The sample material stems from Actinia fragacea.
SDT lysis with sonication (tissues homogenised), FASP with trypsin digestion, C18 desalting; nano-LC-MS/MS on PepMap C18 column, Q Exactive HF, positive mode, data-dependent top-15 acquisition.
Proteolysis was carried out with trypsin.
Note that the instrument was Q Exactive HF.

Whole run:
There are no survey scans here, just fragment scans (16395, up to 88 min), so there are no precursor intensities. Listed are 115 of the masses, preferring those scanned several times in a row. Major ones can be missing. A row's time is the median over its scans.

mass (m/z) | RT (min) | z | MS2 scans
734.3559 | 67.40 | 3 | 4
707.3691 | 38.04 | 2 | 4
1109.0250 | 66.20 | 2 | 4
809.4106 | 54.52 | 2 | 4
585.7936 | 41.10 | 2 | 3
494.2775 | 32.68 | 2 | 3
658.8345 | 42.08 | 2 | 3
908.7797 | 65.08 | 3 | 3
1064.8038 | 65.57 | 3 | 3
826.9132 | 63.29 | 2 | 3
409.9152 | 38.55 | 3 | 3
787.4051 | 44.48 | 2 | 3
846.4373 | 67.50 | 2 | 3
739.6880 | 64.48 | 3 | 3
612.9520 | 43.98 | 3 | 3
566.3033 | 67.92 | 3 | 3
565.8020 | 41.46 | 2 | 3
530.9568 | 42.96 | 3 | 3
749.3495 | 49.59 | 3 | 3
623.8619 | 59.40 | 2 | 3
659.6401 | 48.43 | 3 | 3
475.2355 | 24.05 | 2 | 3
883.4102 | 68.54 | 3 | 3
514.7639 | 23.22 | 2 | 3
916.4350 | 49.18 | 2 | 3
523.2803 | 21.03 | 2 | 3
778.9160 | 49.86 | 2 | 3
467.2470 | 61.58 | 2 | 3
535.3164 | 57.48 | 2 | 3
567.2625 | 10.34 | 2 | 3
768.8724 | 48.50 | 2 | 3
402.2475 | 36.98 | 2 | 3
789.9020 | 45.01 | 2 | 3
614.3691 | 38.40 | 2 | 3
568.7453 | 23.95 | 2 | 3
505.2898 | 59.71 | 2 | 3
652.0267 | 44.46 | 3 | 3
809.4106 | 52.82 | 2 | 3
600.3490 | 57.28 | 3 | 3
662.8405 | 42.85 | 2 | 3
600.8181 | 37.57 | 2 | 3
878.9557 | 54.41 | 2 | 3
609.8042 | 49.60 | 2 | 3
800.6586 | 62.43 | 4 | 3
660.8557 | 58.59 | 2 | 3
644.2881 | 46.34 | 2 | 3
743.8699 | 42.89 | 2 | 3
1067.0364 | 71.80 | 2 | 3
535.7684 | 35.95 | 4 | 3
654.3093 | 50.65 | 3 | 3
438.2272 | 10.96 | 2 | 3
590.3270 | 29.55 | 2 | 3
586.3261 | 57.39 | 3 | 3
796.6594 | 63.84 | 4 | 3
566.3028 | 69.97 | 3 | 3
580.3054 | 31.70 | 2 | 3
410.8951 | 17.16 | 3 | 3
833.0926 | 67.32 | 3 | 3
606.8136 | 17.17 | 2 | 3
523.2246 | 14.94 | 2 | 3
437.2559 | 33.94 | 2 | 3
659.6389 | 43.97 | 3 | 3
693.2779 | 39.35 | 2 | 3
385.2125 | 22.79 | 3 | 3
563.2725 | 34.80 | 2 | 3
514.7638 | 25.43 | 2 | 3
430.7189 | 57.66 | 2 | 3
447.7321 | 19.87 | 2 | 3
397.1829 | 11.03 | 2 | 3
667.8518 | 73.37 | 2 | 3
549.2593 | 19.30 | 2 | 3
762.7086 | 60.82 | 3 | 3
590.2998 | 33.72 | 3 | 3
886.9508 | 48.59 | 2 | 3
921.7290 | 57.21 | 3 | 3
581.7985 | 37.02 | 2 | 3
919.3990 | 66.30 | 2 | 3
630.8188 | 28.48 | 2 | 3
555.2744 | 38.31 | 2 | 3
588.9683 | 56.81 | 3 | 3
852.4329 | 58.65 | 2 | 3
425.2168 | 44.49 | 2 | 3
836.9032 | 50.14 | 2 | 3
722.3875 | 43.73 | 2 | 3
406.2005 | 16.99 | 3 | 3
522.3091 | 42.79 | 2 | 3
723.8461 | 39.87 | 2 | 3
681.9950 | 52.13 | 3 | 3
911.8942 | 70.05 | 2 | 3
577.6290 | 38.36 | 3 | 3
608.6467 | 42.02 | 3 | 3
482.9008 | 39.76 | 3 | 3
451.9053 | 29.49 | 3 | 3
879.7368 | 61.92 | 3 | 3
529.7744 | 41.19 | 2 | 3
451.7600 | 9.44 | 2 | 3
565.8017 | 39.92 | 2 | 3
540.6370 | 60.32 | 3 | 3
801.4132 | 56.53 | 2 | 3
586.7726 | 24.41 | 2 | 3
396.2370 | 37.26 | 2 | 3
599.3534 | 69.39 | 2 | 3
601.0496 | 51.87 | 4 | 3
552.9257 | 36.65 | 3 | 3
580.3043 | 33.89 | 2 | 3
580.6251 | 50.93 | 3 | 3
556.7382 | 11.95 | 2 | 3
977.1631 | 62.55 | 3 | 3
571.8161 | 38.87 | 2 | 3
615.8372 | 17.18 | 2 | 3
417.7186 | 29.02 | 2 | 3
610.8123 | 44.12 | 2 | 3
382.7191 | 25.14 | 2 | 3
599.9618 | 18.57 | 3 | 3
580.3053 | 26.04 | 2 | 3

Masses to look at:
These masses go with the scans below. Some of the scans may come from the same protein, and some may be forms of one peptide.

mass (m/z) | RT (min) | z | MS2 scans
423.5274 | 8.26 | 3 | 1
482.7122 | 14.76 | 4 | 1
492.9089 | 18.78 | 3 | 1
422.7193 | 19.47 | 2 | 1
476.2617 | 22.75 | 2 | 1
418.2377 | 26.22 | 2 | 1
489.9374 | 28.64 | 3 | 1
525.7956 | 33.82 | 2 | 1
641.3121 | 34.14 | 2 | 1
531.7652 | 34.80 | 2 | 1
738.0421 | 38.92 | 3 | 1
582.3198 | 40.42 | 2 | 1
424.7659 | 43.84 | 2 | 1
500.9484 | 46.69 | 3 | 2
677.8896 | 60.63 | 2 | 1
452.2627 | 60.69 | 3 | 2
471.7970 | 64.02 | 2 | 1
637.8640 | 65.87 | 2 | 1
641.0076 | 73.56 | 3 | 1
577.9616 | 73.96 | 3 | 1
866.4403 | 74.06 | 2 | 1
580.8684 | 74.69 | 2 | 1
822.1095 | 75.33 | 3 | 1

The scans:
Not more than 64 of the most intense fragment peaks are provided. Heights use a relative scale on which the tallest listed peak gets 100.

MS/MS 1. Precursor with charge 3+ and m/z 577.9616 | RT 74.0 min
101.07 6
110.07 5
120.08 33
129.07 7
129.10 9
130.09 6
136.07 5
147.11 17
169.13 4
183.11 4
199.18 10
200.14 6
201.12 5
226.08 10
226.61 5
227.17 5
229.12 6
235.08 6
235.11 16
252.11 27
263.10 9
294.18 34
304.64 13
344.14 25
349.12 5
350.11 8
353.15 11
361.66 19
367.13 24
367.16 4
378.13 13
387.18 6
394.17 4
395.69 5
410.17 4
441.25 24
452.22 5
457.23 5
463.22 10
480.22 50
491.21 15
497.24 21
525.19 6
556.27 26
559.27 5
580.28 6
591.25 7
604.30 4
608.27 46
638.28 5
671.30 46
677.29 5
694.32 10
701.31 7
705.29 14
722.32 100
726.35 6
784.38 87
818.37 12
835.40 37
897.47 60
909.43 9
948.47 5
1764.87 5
Rank 1: NHDLQNLLLDDFFK, probability 0.99
From: 6-phosphogluconate dehydrogenase, decarboxylating (LOC116298045, A0A6P8IBN0, Actinia tenebrosa)
Assigned peaks:
- b6, 722.32
- y6, 784.38
- y7, 897.47
- b4, 480.22
- y5, 671.30
- b5, 608.27
- b7, 835.40
- y2, 294.18
- immonium F, 120.08
- b2, 252.11
- y4, 556.27
- internal LDD, 344.14
- b3, 367.13
- y3, 441.25
- b6++, 361.66
- y1, 147.11
- internal DF-CO, 235.11
- internal LDDF, 491.21
- b6-NH3, 705.29
- b5++, 304.64
- internal DDF, 378.13
- b7-NH3, 818.37
- b6-NH3++, 353.15
- a6, 694.32
- internal LL-CO, 199.18
- y1-H2O, 129.10
- internal DF, 263.10
- b3-NH3, 350.11
- b5-NH3, 591.25
- a5, 580.28
- immonium Q, 101.07
- b2-NH3, 235.08
- internal DDFF, 525.19
- internal DL, 229.12
- y1-NH3, 130.09
- b8, 948.47
- a4, 452.22
- internal DL-CO, 201.12
- immonium H, 110.07
- internal LLDD, 457.23
- b3-H2O, 349.12
- internal LL, 227.17
- internal DFF, 410.17

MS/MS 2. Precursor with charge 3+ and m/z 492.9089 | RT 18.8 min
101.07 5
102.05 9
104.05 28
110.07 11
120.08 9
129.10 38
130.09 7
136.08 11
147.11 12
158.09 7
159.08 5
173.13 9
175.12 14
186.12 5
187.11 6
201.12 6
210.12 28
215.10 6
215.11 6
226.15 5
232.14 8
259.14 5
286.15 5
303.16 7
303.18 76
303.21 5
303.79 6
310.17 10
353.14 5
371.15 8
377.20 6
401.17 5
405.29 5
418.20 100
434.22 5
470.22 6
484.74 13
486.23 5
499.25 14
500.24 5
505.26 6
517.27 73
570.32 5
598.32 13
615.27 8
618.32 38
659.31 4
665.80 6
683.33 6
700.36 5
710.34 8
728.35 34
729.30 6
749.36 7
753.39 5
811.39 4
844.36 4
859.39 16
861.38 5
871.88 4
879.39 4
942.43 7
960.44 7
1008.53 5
Rank 1: KPGSEVNM[Oxidation]TVDAGR, probability 0.99
From: Myotrophin-like (LOC116294760, A0A6P8HS28, Actinia tenebrosa)
Assigned peaks:
- y4, 418.20
- y3, 303.18
- y5, 517.27
- y6, 618.32
- immonium M, 104.05
- b8, 859.39
- b5, 499.25
- y1, 175.12
- b6, 598.32
- internal TV-CO, 173.13
- immonium E, 102.05
- y2, 232.14
- internal PGSE, 371.15
- b9-H2O, 942.43
- y1-NH3, 158.09
- b9, 960.44
- internal TV, 201.12
- internal VD-CO, 187.11
- y13-H2O++, 665.80
- y2-NH3, 215.11
- internal VD, 215.10
- internal PGSEV, 470.22
- y5++, 259.14
- y3-NH3, 286.15
- b2, 226.15
- a6, 570.32
- y5-NH3, 500.24
- y8-H2O, 861.38
- y4-NH3, 401.17
- y8, 879.39

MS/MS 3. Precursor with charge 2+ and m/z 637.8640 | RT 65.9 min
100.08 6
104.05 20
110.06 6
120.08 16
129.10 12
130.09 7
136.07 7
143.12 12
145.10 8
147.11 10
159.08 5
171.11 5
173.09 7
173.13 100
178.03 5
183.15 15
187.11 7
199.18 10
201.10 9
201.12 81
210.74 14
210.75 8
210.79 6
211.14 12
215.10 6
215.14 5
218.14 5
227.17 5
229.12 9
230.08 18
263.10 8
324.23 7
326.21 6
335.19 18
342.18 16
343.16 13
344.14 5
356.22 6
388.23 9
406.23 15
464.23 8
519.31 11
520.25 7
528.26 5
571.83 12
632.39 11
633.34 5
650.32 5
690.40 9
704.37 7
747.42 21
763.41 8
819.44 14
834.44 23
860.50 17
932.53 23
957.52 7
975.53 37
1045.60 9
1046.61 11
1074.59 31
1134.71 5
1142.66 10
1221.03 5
Rank 1: SLVDLDLLASTK, probability 0.99
From: Epsin-2-like (LOC116299297, A0A6P8ICZ3, Actinia tenebrosa)
Assigned peaks:
- a2, 173.13
- b2, 201.12
- y9, 975.53
- y10, 1074.59
- y7, 747.42
- y3, 335.19
- y8, 860.50
- y4, 406.23
- y1-H2O, 129.10
- y6, 632.39
- y5, 519.31
- internal LL-CO, 199.18
- y1, 147.11
- internal DL, 229.12
- y1-NH3, 130.09
- y9-H2O, 957.52
- internal VD-CO, 187.11
- internal VD, 215.10
- internal DLD, 344.14
- internal AS, 159.08
- internal LL, 227.17
Likely interfering peptide: MPLLEIITTDK (2+, m/z 637.36): b3 342.18, y4 464.23, y6 690.40, y7 819.44, y8 932.53, y9 1045.60, y10 1142.66

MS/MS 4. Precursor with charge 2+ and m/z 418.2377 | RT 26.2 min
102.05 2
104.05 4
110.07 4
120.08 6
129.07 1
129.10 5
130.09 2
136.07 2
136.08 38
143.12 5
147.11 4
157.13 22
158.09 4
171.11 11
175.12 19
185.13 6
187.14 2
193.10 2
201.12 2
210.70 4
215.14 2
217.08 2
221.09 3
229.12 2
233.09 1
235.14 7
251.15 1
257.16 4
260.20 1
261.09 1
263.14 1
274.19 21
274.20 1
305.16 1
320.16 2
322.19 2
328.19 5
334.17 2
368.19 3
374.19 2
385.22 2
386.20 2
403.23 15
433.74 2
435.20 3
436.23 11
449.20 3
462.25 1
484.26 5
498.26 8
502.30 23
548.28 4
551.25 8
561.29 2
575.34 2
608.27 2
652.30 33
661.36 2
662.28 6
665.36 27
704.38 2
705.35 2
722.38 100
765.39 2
Rank 1: IGYVEVR, probability 0.99
From: Coadhesin-like (LOC116291854, A0A6P8HJ95, Actinia tenebrosa)
Assigned peaks:
- y6, 722.38
- immonium Y, 136.08
- y5, 665.36
- y4, 502.30
- y2, 274.19
- y1, 175.12
- y3, 403.23
- b2, 171.11
- internal YV-CO, 235.14
- a2, 143.12
- y1-NH3, 158.09
- y2-NH3, 257.16
- internal GY, 221.09
- internal GYVE, 449.20
- internal GY-CO, 193.10
- internal VE-CO, 201.12
- y6-NH3, 705.35
- b3, 334.17
- y3-H2O, 385.22
- immonium E, 102.05
- internal VE, 229.12
- internal GYV, 320.16
- y3-NH3, 386.20
- internal YV, 263.14

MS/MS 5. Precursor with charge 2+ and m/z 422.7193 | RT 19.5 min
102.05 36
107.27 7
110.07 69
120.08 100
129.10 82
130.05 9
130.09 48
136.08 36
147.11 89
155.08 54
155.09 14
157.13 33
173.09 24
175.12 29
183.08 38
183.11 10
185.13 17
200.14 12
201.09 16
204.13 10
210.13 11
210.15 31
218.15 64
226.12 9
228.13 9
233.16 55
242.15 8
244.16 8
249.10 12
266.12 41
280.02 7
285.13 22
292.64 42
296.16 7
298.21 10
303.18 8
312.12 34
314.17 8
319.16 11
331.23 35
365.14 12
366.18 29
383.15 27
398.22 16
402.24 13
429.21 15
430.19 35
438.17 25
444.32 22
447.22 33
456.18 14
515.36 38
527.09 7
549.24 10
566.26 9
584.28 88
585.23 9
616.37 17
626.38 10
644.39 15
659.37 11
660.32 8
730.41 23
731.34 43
Rank 1: LADHFGGK, probability 0.40; none of these, probability 0.60
From: RNA-binding protein Luc7-like 1 isoform X1 (LOC116286786, A0A6P8H0L2, Actinia tenebrosa), if the peptide is right
Assigned peaks:
- immonium F, 120.08
- y1, 147.11
- b5, 584.28
- y1-H2O, 129.10
- immonium H, 110.07
- y1-NH3, 130.09
- y7, 731.34
- b5++, 292.64
- a2, 157.13
- y7++, 366.18
- b2, 185.13
- y2, 204.13
- b5-H2O, 566.26

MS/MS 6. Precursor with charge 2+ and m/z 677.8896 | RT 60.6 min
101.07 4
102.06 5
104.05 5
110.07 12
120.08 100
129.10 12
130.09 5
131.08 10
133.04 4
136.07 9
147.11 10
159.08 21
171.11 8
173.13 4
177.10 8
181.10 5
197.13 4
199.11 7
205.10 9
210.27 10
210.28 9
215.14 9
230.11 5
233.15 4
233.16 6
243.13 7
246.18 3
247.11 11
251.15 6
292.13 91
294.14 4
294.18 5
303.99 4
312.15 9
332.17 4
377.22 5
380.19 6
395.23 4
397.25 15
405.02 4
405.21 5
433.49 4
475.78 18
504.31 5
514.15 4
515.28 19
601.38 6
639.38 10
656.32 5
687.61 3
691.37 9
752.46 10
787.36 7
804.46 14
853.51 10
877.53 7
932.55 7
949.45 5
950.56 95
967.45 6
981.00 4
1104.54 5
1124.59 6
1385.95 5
Rank 1: SGFLPTIIEHLK, probability 0.99
From: Myotrophin-like (LOC116294760, A0A6P8HS28, Actinia tenebrosa)
Assigned peaks:
- immonium F, 120.08
- y8, 950.56
- b3, 292.13
- y8++, 475.78
- y3, 397.25
- immonium H, 110.07
- y1-H2O, 129.10
- y7, 853.51
- y5, 639.38
- y6, 752.46
- y1, 147.11
- internal GF, 205.10
- internal TI, 215.14
- internal PTIIEH, 691.37
- internal PT-CO, 171.11
- internal GF-CO, 177.10
- y8-H2O, 932.55
- internal PT, 199.11
- internal IE, 243.13
- internal HL, 251.15
- internal IEH, 380.19
- y1-NH3, 130.09
- internal PT-H2O, 181.10
- a4, 377.22
- immonium E, 102.06
- b4, 405.21
- internal TI-H2O, 197.13
Likely interfering peptide: SAASC[Carbamidomethyl]YIELIVK (2+, m/z 677.36): b2 159.08, b3 230.11, y2 246.18, y5 601.38, y7 877.53, y9 1124.59

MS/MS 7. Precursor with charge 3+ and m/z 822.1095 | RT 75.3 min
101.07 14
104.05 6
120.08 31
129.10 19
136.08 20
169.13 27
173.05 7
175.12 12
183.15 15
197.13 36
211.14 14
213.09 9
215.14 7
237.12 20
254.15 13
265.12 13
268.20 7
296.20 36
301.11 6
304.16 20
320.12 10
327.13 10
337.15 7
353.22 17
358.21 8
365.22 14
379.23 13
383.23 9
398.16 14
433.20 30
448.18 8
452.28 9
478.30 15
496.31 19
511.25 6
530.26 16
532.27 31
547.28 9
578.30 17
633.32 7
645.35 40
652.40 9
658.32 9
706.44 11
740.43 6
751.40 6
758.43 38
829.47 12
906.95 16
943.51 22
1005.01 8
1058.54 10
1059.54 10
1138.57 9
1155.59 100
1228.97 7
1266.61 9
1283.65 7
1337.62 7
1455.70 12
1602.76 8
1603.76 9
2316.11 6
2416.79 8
Rank 1: GVPVVSLPLFGDQPDNALLVEER, probability 0.99
From: UDP-glucuronosyltransferase 1-2-like isoform X1 (LOC116295243, A0A6P8I1Z0, Actinia tenebrosa)
Assigned peaks:
- y10, 1155.59
- y5, 645.35
- y6, 758.43
- internal VPV, 296.20
- internal VP, 197.13
- y4, 532.27
- immonium F, 120.08
- y3, 433.20
- internal VP-CO, 169.13
- y8, 943.51
- y2, 304.16
- internal PVVSL, 496.31
- a2, 129.10
- y10++, 578.30
- b4, 353.22
- y16++, 906.95
- internal PLFGD, 530.26
- internal LP-CO, 183.15
- internal GDQP, 398.16
- internal LP, 211.14
- immonium Q, 101.07
- b3, 254.15
- y1, 175.12
- y13, 1455.70
- y7, 829.47
- internal FGD, 320.12
- internal PDN, 327.13
- y9 iso1, 1059.54
- y9, 1058.54
- y10-NH3, 1138.57
- internal PD, 213.09
- y11-NH3, 1266.61
- internal PLFGDQ, 658.32
- internal PVVS, 383.23
- y14 iso1, 1603.76
- b5, 452.28
- b7, 652.40
- internal FGDQ, 448.18
- internal PLF, 358.21
- y14, 1602.76
- y11-H2O++, 633.32
- y11, 1283.65
- internal GD, 173.05
- y6-H2O, 740.43
- internal GDQ, 301.11
- internal PDNAL, 511.25

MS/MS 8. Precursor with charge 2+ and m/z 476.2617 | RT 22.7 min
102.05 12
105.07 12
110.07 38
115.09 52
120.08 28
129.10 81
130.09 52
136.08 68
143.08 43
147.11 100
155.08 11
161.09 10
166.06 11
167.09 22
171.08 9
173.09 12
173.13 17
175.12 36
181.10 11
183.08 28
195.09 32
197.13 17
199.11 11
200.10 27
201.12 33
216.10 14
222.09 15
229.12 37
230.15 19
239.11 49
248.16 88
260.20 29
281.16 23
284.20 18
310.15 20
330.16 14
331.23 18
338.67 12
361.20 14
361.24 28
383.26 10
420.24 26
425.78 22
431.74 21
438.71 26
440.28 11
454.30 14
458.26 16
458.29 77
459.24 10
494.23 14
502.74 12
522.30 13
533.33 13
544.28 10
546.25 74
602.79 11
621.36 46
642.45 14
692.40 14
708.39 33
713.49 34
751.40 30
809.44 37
Rank 1: unidentified

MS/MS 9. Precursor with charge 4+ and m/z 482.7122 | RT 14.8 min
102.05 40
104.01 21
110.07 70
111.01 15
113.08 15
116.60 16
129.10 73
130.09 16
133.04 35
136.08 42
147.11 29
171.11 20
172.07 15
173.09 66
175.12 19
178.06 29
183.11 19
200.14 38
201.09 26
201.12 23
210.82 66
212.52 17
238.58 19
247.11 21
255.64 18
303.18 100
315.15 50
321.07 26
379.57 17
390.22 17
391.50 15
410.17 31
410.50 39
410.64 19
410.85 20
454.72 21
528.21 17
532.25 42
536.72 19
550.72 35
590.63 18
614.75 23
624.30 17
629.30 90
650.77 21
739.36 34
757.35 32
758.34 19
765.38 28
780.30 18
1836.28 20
Rank 1: C[Carbamidomethyl]C[Carbamidomethyl]ATLHYGHAGAPNDQR, probability 0.99
From: Xaa-Pro dipeptidase (LOC116293104, A0A6P8HKP6, Actinia tenebrosa)
Assigned peaks:
- y2, 303.18
- y5, 629.30
- immonium H, 110.07
- internal AT, 173.09
- y5++, 315.15
- immonium Y, 136.08
- y4, 532.25
- b11+++ iso1, 410.50
- b9++, 550.72
- a1, 133.04
- y7, 757.35
- b11+++, 410.17
- b2, 321.07
- b11++, 614.75
- y1, 175.12

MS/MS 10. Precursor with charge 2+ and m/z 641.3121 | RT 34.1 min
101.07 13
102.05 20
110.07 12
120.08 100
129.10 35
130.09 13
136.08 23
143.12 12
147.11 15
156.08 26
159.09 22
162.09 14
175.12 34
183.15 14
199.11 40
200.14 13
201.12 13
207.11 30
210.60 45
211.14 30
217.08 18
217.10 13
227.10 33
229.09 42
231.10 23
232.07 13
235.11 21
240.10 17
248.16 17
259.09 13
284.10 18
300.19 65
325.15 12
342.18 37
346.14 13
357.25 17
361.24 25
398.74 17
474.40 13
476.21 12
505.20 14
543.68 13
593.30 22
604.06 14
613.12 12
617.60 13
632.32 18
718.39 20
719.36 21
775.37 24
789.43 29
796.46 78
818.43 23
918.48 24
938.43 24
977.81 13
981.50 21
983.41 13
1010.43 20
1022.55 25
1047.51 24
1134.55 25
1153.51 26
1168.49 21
Rank 1: FSEEAEEVITK, probability 0.99
From: Proteasome activator complex subunit 3-like (LOC116301822, A0A6P8IJ42, Actinia tenebrosa)
Assigned peaks:
- immonium F, 120.08
- y1-H2O, 129.10
- a2, 207.11
- y7, 789.43
- y3, 361.24
- y10, 1134.55
- y9, 1047.51
- y8, 918.48
- b2, 235.11
- y6, 718.39
- immonium E, 102.05
- y2, 248.16
- y1, 147.11
- y1-NH3, 130.09
- b3-H2O, 346.14
- b2-H2O, 217.10

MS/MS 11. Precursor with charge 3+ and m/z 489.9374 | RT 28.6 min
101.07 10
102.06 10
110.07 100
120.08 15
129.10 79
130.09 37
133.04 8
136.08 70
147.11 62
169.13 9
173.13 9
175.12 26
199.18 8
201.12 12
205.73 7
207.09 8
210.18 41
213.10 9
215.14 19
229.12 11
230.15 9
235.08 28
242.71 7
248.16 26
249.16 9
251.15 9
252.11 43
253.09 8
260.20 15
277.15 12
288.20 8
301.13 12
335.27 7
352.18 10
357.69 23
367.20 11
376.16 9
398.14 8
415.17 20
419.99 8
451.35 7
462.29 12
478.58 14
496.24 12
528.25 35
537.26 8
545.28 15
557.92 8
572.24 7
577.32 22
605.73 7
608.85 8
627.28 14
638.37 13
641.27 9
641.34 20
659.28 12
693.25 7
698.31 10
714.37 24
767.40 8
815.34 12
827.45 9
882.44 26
Rank 1: NHYLILHDTITK, probability 0.99
From: Proteasome activator complex subunit 3-like (LOC116301822, A0A6P8IJ42, Actinia tenebrosa)
Assigned peaks:
- immonium H, 110.07
- y1-H2O, 129.10
- immonium Y, 136.08
- y1, 147.11
- b2, 252.11
- y1-NH3, 130.09
- b4, 528.25
- b2-NH3, 235.08
- y2, 248.16
- y6, 714.37
- y6++, 357.69
- y5, 577.32
- b5, 641.34
- b3, 415.17
- internal TI, 215.14
- b9-H2O++, 545.28
- internal YL, 277.15
- y4, 462.29
- internal HY, 301.13
- internal LH, 251.15
- y2-H2O, 230.15
- y7, 827.45
- internal YL-CO, 249.16
- internal HD, 253.09
- b3-NH3, 398.14
- y10++, 608.85
Likely interfering peptide: AYHAESIAMEGYK (3+, m/z 490.56): y3 367.20, y4 496.24, b5 572.24, y5 627.28, b6 659.28, y6 698.31

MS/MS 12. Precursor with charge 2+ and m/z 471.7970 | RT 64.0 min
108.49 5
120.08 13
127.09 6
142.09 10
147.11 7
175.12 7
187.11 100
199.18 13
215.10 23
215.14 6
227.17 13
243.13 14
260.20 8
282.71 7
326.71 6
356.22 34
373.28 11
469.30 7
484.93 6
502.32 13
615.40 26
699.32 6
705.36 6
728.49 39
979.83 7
Rank 1: DVIIELLK, probability 0.50; DVILELLK, probability 0.50
Mass alone cannot separate the I and L versions.
From: Importin-7-like (LOC116290283, A0A6P8HDM3, Actinia tenebrosa)
Assigned peaks for the first candidate:
- a2, 187.11
- y6, 728.49
- internal IIE, 356.22
- y5, 615.40
- b2, 215.10
- internal IE, 243.13
- y4, 502.32
- internal II, 227.17
- internal II-CO, 199.18
- y3, 373.28
- y2, 260.20
- internal IIEL, 469.30
- y1, 147.11
- internal IE-CO, 215.14

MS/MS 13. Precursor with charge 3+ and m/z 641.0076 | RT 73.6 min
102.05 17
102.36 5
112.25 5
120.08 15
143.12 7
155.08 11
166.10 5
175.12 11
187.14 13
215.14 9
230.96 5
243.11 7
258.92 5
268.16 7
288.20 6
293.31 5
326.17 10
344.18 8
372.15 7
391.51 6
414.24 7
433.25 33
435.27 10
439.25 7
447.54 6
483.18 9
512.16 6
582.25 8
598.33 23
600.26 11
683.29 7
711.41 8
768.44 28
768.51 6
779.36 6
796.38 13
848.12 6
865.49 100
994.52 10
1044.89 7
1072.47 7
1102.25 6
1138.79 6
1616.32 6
Rank 1: EENQVLTIEPGIYFIR, probability 0.99
From: Xaa-Pro dipeptidase (LOC116293104, A0A6P8HKP6, Actinia tenebrosa)
Assigned peaks:
- y7, 865.49
- y7++, 433.25
- y6, 768.44
- y4, 598.33
- a1, 102.05
- immonium F, 120.08
- b7-H2O, 796.38
- internal LT-CO, 187.14
- internal PG, 155.08
- y1, 175.12
- b5, 600.26
- internal TIE-H2O, 326.17
- y8, 994.52
- y3, 435.27
- internal LT, 215.14
- b4-H2O, 483.18
- y5, 711.41
- internal TIE, 344.18
- b5-H2O, 582.25
- internal NQ, 243.11
- internal ENQ, 372.15
- internal PGI, 268.16
- y2, 288.20

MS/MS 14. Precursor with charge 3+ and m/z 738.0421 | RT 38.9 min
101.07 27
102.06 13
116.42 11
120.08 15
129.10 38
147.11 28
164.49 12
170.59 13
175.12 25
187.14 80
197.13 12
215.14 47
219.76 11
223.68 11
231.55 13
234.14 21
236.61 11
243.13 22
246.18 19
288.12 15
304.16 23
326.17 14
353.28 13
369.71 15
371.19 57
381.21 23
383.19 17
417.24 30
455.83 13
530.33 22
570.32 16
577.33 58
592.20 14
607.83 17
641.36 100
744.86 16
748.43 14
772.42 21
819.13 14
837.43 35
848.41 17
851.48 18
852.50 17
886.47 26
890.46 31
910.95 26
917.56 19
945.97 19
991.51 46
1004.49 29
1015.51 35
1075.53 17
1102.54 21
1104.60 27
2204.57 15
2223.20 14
Rank 1: KLEGAAAPLGDSSENNQLLER, probability 0.99
From: Dynamin-related protein DNM1-like (LOC116298052, A0A6P8I472, Actinia tenebrosa)
Assigned peaks:
- b7, 641.36
- internal LEGA, 371.19
- y8, 1015.51
- y3, 417.24
- immonium Q, 101.07
- y7, 886.47
- y1, 175.12
- y2, 304.16
- y4, 530.33
- y9, 1102.54
- y6, 772.42
- b19-H2O++, 945.97
- b9, 851.48
- internal PLGD, 383.19
- y16-H2O++, 848.41
- b6, 570.32
- b8++, 369.71
- immonium E, 102.06

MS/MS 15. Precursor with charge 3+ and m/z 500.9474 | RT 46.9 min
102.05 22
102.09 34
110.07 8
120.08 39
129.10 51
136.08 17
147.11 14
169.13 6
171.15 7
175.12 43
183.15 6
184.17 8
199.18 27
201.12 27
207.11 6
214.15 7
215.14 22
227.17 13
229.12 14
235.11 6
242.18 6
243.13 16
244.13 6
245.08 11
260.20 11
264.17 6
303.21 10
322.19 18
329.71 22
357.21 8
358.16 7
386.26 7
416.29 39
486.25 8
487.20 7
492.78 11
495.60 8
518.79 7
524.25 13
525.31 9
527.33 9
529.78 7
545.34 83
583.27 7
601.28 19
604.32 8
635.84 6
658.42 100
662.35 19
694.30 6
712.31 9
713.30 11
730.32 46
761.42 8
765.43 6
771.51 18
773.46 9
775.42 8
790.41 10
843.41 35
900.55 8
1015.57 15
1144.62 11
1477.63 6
Rank 1: ELEDVGTVIEKIR, probability 0.98
From: Lipoxygenase homology domain-containing protein 1-like (LOC116302895, A0A6P8IP59, Actinia tenebrosa)
Assigned peaks:
- y5, 658.42
- y4, 545.34
- y1, 175.12
- y3, 416.29
- b8, 843.41
- a1, 102.05
- a2, 215.14
- y5++, 329.71
- b2, 243.13
- y4-H2O, 527.33
- internal VGTV, 357.21
- internal LED, 358.16
- b4, 487.20
- y4-H2O++, 264.17

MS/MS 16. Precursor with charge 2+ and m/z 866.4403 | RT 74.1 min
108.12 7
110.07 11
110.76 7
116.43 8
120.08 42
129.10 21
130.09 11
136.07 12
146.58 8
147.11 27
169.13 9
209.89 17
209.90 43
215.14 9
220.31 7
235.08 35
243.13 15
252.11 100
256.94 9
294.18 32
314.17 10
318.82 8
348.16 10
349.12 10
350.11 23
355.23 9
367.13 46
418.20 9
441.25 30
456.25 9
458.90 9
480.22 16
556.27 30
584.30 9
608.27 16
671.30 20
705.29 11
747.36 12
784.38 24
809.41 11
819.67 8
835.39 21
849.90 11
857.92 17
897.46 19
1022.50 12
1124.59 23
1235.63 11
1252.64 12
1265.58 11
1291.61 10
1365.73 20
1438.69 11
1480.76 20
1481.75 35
The same neutral mass as scan 1, in a different charge state and at about the same time. Recurring here: scan 1's b7, y1, y2, y3, y4, y5, y6 and y7.
Rank 1: NHDLQNLLLDDFFK, probability 0.99
From: 6-phosphogluconate dehydrogenase, decarboxylating (LOC116298045, A0A6P8IBN0, Actinia tenebrosa)
Assigned peaks:
- b2, 252.11
- b3, 367.13
- immonium F, 120.08
- y12 iso1, 1481.75
- b2-NH3, 235.08
- y2, 294.18
- y3, 441.25
- y4, 556.27
- y1, 147.11
- y6, 784.38
- y9, 1124.59
- b3-NH3, 350.11
- b7, 835.39
- y1-H2O, 129.10
- y11, 1365.73
- y5, 671.30
- y12, 1480.76
- y7, 897.46
- precursor-NH3++, 857.92
- b5, 608.27
- b4, 480.22
- y10, 1252.64
- immonium H, 110.07
- y1-NH3, 130.09
- y13++, 809.41
- y10-NH3, 1235.63
- b6-NH3, 705.29
- b12, 1438.69
- b11, 1291.61
- b3-H2O, 349.12
- b7++, 418.20

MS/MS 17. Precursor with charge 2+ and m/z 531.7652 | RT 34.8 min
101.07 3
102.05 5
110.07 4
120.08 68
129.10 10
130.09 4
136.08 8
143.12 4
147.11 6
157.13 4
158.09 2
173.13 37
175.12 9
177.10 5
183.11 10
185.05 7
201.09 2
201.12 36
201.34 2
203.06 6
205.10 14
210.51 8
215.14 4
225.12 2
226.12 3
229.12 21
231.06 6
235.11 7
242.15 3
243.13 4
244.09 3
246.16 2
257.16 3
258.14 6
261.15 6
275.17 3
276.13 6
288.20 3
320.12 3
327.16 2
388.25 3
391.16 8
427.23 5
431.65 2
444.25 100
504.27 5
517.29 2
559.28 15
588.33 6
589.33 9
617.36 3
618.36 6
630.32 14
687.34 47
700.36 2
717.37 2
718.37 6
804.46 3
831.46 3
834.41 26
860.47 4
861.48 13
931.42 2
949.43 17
Rank 1: LDFGADPTAR, probability 0.99
From: Myotrophin-like (LOC116294760, A0A6P8HS28, Actinia tenebrosa)
Assigned peaks:
- y4, 444.25
- immonium F, 120.08
- y7, 687.34
- a2, 201.12
- y8, 834.41
- b2, 229.12
- y9, 949.43
- y5, 559.28
- internal FG, 205.10
- y6, 630.32
- y1, 175.12
- internal DFGA, 391.16
- internal FGA, 276.13
- internal FG-CO, 177.10
- y4-NH3, 427.23
- internal DFG, 320.12
- internal GAD, 244.09
- y1-NH3, 158.09
- y2, 246.16
- y9-H2O, 931.42

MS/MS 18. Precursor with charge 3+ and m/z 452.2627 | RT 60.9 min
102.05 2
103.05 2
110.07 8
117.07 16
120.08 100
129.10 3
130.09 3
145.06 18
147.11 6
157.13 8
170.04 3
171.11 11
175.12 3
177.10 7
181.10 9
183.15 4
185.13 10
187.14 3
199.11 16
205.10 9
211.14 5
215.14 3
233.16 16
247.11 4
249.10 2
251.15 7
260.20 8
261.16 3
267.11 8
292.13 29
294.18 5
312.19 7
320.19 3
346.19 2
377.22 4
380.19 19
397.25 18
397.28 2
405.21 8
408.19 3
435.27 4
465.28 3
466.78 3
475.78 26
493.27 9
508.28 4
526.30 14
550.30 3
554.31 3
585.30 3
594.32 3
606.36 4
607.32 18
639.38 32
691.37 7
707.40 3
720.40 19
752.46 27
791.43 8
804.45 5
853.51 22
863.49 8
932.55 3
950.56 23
The same neutral mass as scan 6, at another charge and at about the same time. Recurring here: scan 6's b4, y1, y3, y5, y6, y7, y8 and y8++.
Rank 1: SGFLPTIIEHLK, probability 0.99
From: Myotrophin-like (LOC116294760, A0A6P8HS28, Actinia tenebrosa)
Assigned peaks:
- immonium F, 120.08
- y5, 639.38
- b3, 292.13
- y6, 752.46
- y8++, 475.78
- y8, 950.56
- y7, 853.51
- internal IEH, 380.19
- y3, 397.25
- b2, 145.06
- internal PT, 199.11
- a2, 117.07
- internal FL-CO, 233.16
- y4, 526.30
- internal PT-CO, 171.11
- internal IIEH, 493.27
- internal GF, 205.10
- internal PT-H2O, 181.10
- b4, 405.21
- immonium H, 110.07
- y2, 260.20
- internal EH, 267.11
- internal PTIIEH, 691.37
- internal LPT, 312.19
- internal HL, 251.15
- internal GF-CO, 177.10
- y1, 147.11
- internal LPT-H2O, 294.18
- internal LP, 211.14
- y4-H2O, 508.28
- internal LP-CO, 183.15
- a4, 377.22
- y1-NH3, 130.09
- b6-H2O, 585.30
- internal TI, 215.14
- y1-H2O, 129.10
- internal TI-CO, 187.14
- y8-H2O, 932.55
- y5++, 320.19
- internal PTIIE, 554.31
- internal FL, 261.16
- y8-H2O++, 466.78
- immonium E, 102.05
- internal EH-H2O, 249.10

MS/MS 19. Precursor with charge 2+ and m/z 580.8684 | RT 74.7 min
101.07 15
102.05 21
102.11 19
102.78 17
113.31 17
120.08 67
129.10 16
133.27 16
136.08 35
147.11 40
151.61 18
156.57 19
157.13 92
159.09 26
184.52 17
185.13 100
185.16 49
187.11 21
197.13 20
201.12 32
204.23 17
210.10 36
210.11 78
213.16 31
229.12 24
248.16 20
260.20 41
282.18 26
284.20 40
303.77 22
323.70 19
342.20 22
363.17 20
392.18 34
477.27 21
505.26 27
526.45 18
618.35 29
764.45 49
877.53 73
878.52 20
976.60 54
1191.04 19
Rank 1: ALVLLDYIIK, probability 0.99
From: Epsin-2-like (LOC116299297, A0A6P8ICZ3, Actinia tenebrosa)
Assigned peaks:
- b2, 185.13
- a2, 157.13
- y7, 877.53
- y8, 976.60
- y6, 764.45
- y2, 260.20
- b3, 284.20
- y1, 147.11
- immonium Y, 136.08
- internal LDY, 392.18
- internal LLDY, 505.26
- internal LLD, 342.20
- y1-H2O, 129.10

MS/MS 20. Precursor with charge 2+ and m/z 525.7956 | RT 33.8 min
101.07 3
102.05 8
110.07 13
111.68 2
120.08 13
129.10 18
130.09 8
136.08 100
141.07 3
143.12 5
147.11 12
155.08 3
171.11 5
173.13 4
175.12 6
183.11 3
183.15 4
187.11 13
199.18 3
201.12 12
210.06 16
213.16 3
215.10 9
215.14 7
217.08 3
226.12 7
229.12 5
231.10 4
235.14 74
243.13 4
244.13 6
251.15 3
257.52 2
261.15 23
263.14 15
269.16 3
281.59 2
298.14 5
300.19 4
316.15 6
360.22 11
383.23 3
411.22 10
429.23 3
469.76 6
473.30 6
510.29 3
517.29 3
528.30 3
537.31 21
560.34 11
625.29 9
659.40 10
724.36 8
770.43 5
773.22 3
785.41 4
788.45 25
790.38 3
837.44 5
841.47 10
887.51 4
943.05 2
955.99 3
Rank 1: YVEVSLVNK, probability 0.99
From: Dynamin-related protein DNM1-like (LOC116298052, A0A6P8I472, Actinia tenebrosa)
Assigned peaks:
- immonium Y, 136.08
- a2, 235.14
- y7, 788.45
- y2, 261.15
- y1-H2O, 129.10
- b2, 263.14
- internal VS, 187.11
- y1, 147.11
- internal SL, 201.12
- y3, 360.22
- y5, 560.34
- y6, 659.40
- immonium E, 102.05
- y1-NH3, 130.09
- internal EVS, 316.15
- y2-NH3, 244.13
- y4, 473.30
- internal VE, 229.12
- internal EVS-H2O, 298.14
- y7-H2O, 770.43
- internal SL-CO, 173.13
- y8, 887.51
- internal VSL, 300.19
- internal SL-H2O, 183.11
- internal EVSL, 429.23
- internal LV, 213.16

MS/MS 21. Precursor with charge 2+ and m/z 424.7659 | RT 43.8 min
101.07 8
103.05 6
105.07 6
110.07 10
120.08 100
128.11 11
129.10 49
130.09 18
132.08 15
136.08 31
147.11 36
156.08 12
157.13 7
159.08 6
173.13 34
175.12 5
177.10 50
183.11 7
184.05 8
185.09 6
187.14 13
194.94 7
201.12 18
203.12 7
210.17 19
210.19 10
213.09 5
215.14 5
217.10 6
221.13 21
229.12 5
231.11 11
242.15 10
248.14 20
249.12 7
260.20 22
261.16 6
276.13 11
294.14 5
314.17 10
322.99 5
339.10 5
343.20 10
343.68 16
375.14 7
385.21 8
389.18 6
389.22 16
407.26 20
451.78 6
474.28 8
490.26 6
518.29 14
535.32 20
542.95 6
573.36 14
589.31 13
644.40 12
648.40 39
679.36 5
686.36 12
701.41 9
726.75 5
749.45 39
Rank 1: VTIQFLK, probability 0.99
From: Uncharacterized protein LOC116292809 (LOC116292809, A0A6P8HTS6, Actinia tenebrosa)
Assigned peaks:
- immonium F, 120.08
- y1-H2O, 129.10
- y5, 648.40
- y6, 749.45
- y1, 147.11
- a2, 173.13
- y2, 260.20
- y3, 407.26
- y4, 535.32
- b2, 201.12
- y1-NH3, 130.09
- internal IQF, 389.22
- y4-NH3, 518.29
- internal TIQ, 343.20
- immonium Q, 101.07
- b2-H2O, 183.11
- internal TIQF, 490.26

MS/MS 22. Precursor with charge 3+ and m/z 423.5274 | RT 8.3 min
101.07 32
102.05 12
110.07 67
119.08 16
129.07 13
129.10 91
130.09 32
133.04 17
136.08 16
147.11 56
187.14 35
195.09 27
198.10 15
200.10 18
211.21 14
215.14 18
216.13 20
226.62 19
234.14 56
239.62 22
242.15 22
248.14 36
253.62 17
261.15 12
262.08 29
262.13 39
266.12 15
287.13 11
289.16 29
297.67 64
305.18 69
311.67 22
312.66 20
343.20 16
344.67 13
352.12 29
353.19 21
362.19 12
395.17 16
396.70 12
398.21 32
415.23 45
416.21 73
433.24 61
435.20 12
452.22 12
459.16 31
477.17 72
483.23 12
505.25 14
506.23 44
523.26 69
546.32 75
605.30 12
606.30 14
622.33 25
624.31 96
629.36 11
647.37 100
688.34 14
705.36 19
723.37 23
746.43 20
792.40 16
Rank 1: TC[Carbamidomethyl]TNPAPEHGGK, probability 0.99
From: Coadhesin-like (LOC116291854, A0A6P8HJ95, Actinia tenebrosa)
Assigned peaks:
- y6, 624.31
- y1-H2O, 129.10
- b4, 477.17
- immonium H, 110.07
- y1, 147.11
- y4, 398.21
- y1-NH3, 130.09
- b4-H2O, 459.16
- b2, 262.08
- y6++, 312.66
- immonium C(cam), 133.04
- y8, 792.40
- y6-H2O, 606.30
- immonium E, 102.05
- y3, 261.15
- y8++, 396.70
- internal APEH, 435.20
Likely interfering peptide: KEHGAVTLQASK (3+, m/z 423.57): y2 234.14, y3 305.18, y4 433.24, b4 452.22, b5 523.26, y5 546.32, b6 622.33, y6 647.37, b7 723.37, y7 746.43

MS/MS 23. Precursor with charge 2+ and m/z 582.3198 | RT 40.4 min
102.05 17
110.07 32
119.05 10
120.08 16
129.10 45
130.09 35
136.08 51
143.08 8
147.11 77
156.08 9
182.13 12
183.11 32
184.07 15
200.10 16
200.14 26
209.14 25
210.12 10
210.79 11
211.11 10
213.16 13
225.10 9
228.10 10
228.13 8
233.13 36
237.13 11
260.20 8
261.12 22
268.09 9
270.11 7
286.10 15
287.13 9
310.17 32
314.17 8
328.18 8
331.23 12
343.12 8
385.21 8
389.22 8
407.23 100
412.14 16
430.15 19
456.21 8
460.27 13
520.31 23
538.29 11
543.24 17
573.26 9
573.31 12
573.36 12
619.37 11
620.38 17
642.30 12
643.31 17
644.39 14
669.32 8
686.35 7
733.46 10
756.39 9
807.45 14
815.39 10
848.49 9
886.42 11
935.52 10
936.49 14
Rank 1: QVEYAIEAIK, probability 0.99
From: Proteasome subunit alpha type (LOC116305451, A0A6P8IZM9, Actinia tenebrosa)
Assigned peaks:
- y1, 147.11
- immonium Y, 136.08
- y1-H2O, 129.10
- y1-NH3, 130.09
- a2, 200.14
- immonium E, 102.05
- y7, 807.45
- y6, 644.39
- y8, 936.49
- y4, 460.27
- precursor-H2O++, 573.31
- y3, 331.23
- y5, 573.36
- b8-H2O, 886.42
- b2-NH3, 211.11
- b7-H2O, 815.39
- b2-H2O, 210.12
- b5-H2O, 573.26
- b2, 228.13
- internal AIE, 314.17
- y2, 260.20
- internal AIEA, 385.21
- b6-H2O, 686.35

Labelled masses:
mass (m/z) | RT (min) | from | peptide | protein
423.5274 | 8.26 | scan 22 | TC[Carbamidomethyl]TNPAPEHGGK | Coadhesin-like (A0A6P8HJ95)
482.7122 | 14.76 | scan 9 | C[Carbamidomethyl]C[Carbamidomethyl]ATLHYGHAGAPNDQR | Xaa-Pro dipeptidase (A0A6P8HKP6)
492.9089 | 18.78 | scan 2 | KPGSEVNM[Oxidation]TVDAGR | Myotrophin-like (A0A6P8HS28)
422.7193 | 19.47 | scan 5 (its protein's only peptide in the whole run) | LADHFGGK (only a guess) | RNA-binding protein Luc7-like 1 isoform X1 (A0A6P8H0L2), if the peptide is right (rests on one peptide)
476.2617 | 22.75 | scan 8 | unknown | -
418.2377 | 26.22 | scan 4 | IGYVEVR | Coadhesin-like (A0A6P8HJ95)
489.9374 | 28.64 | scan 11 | NHYLILHDTITK | Proteasome activator complex subunit 3-like (A0A6P8IJ42)
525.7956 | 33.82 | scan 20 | YVEVSLVNK | Dynamin-related protein DNM1-like (A0A6P8I472)
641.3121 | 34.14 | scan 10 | FSEEAEEVITK | Proteasome activator complex subunit 3-like (A0A6P8IJ42)
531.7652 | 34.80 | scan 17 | LDFGADPTAR | Myotrophin-like (A0A6P8HS28)
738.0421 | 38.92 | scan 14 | KLEGAAAPLGDSSENNQLLER | Dynamin-related protein DNM1-like (A0A6P8I472)
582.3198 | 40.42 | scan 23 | QVEYAIEAIK | Proteasome subunit alpha type (A0A6P8IZM9)
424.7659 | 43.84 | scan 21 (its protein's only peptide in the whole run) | VTIQFLK | Uncharacterized protein LOC116292809 (A0A6P8HTS6) (rests on one peptide)
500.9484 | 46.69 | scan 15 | ELEDVGTVIEKIR | Lipoxygenase homology domain-containing protein 1-like (A0A6P8IP59)
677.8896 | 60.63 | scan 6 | SGFLPTIIEHLK | Myotrophin-like (A0A6P8HS28)
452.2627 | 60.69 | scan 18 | SGFLPTIIEHLK | Myotrophin-like (A0A6P8HS28)
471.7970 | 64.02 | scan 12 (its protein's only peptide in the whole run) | DVIIELLK (I or L uncertain) | Importin-7-like (A0A6P8HDM3) (rests on one peptide)
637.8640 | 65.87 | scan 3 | SLVDLDLLASTK | Epsin-2-like (A0A6P8ICZ3)
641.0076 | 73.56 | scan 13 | EENQVLTIEPGIYFIR | Xaa-Pro dipeptidase (A0A6P8HKP6)
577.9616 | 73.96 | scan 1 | NHDLQNLLLDDFFK | 6-phosphogluconate dehydrogenase, decarboxylating (A0A6P8IBN0)
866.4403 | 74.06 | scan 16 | NHDLQNLLLDDFFK | 6-phosphogluconate dehydrogenase, decarboxylating (A0A6P8IBN0)
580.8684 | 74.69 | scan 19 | ALVLLDYIIK | Epsin-2-like (A0A6P8ICZ3)
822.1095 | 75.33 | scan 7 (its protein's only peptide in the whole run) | GVPVVSLPLFGDQPDNALLVEER | UDP-glucuronosyltransferase 1-2-like isoform X1 (A0A6P8I1Z0) (rests on one peptide)

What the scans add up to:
- Scans 2, 6, 17 and 18: 3 peptides of Myotrophin-like (LOC116294760, A0A6P8HS28, Actinia tenebrosa). These scans cover residues 20-45 and 97-106 of its 134 residues.
- Scans 3 and 19: 2 peptides of Epsin-2-like (LOC116299297, A0A6P8ICZ3, Actinia tenebrosa). These scans cover residues 74-83 and 443-454 of its 536 residues.
- Scans 4 and 22: 2 peptides of Coadhesin-like (LOC116291854, A0A6P8HJ95, Actinia tenebrosa). These scans cover residues 91-102 and 565-571 of its 611 residues.
- Scans 9 and 13: 2 peptides of Xaa-Pro dipeptidase (LOC116293104, A0A6P8HKP6, Actinia tenebrosa). These scans cover residues 249-265 and 403-418 of its 495 residues.
- Scans 10 and 11: 2 peptides of Proteasome activator complex subunit 3-like (LOC116301822, A0A6P8IJ42, Actinia tenebrosa). These scans cover residues 13-23 and 213-224 of its 241 residues.
- Scans 14 and 20: 2 peptides of Dynamin-related protein DNM1-like (LOC116298052, A0A6P8I472, Actinia tenebrosa). These scans cover residues 418-438 and 503-511 of its 708 residues.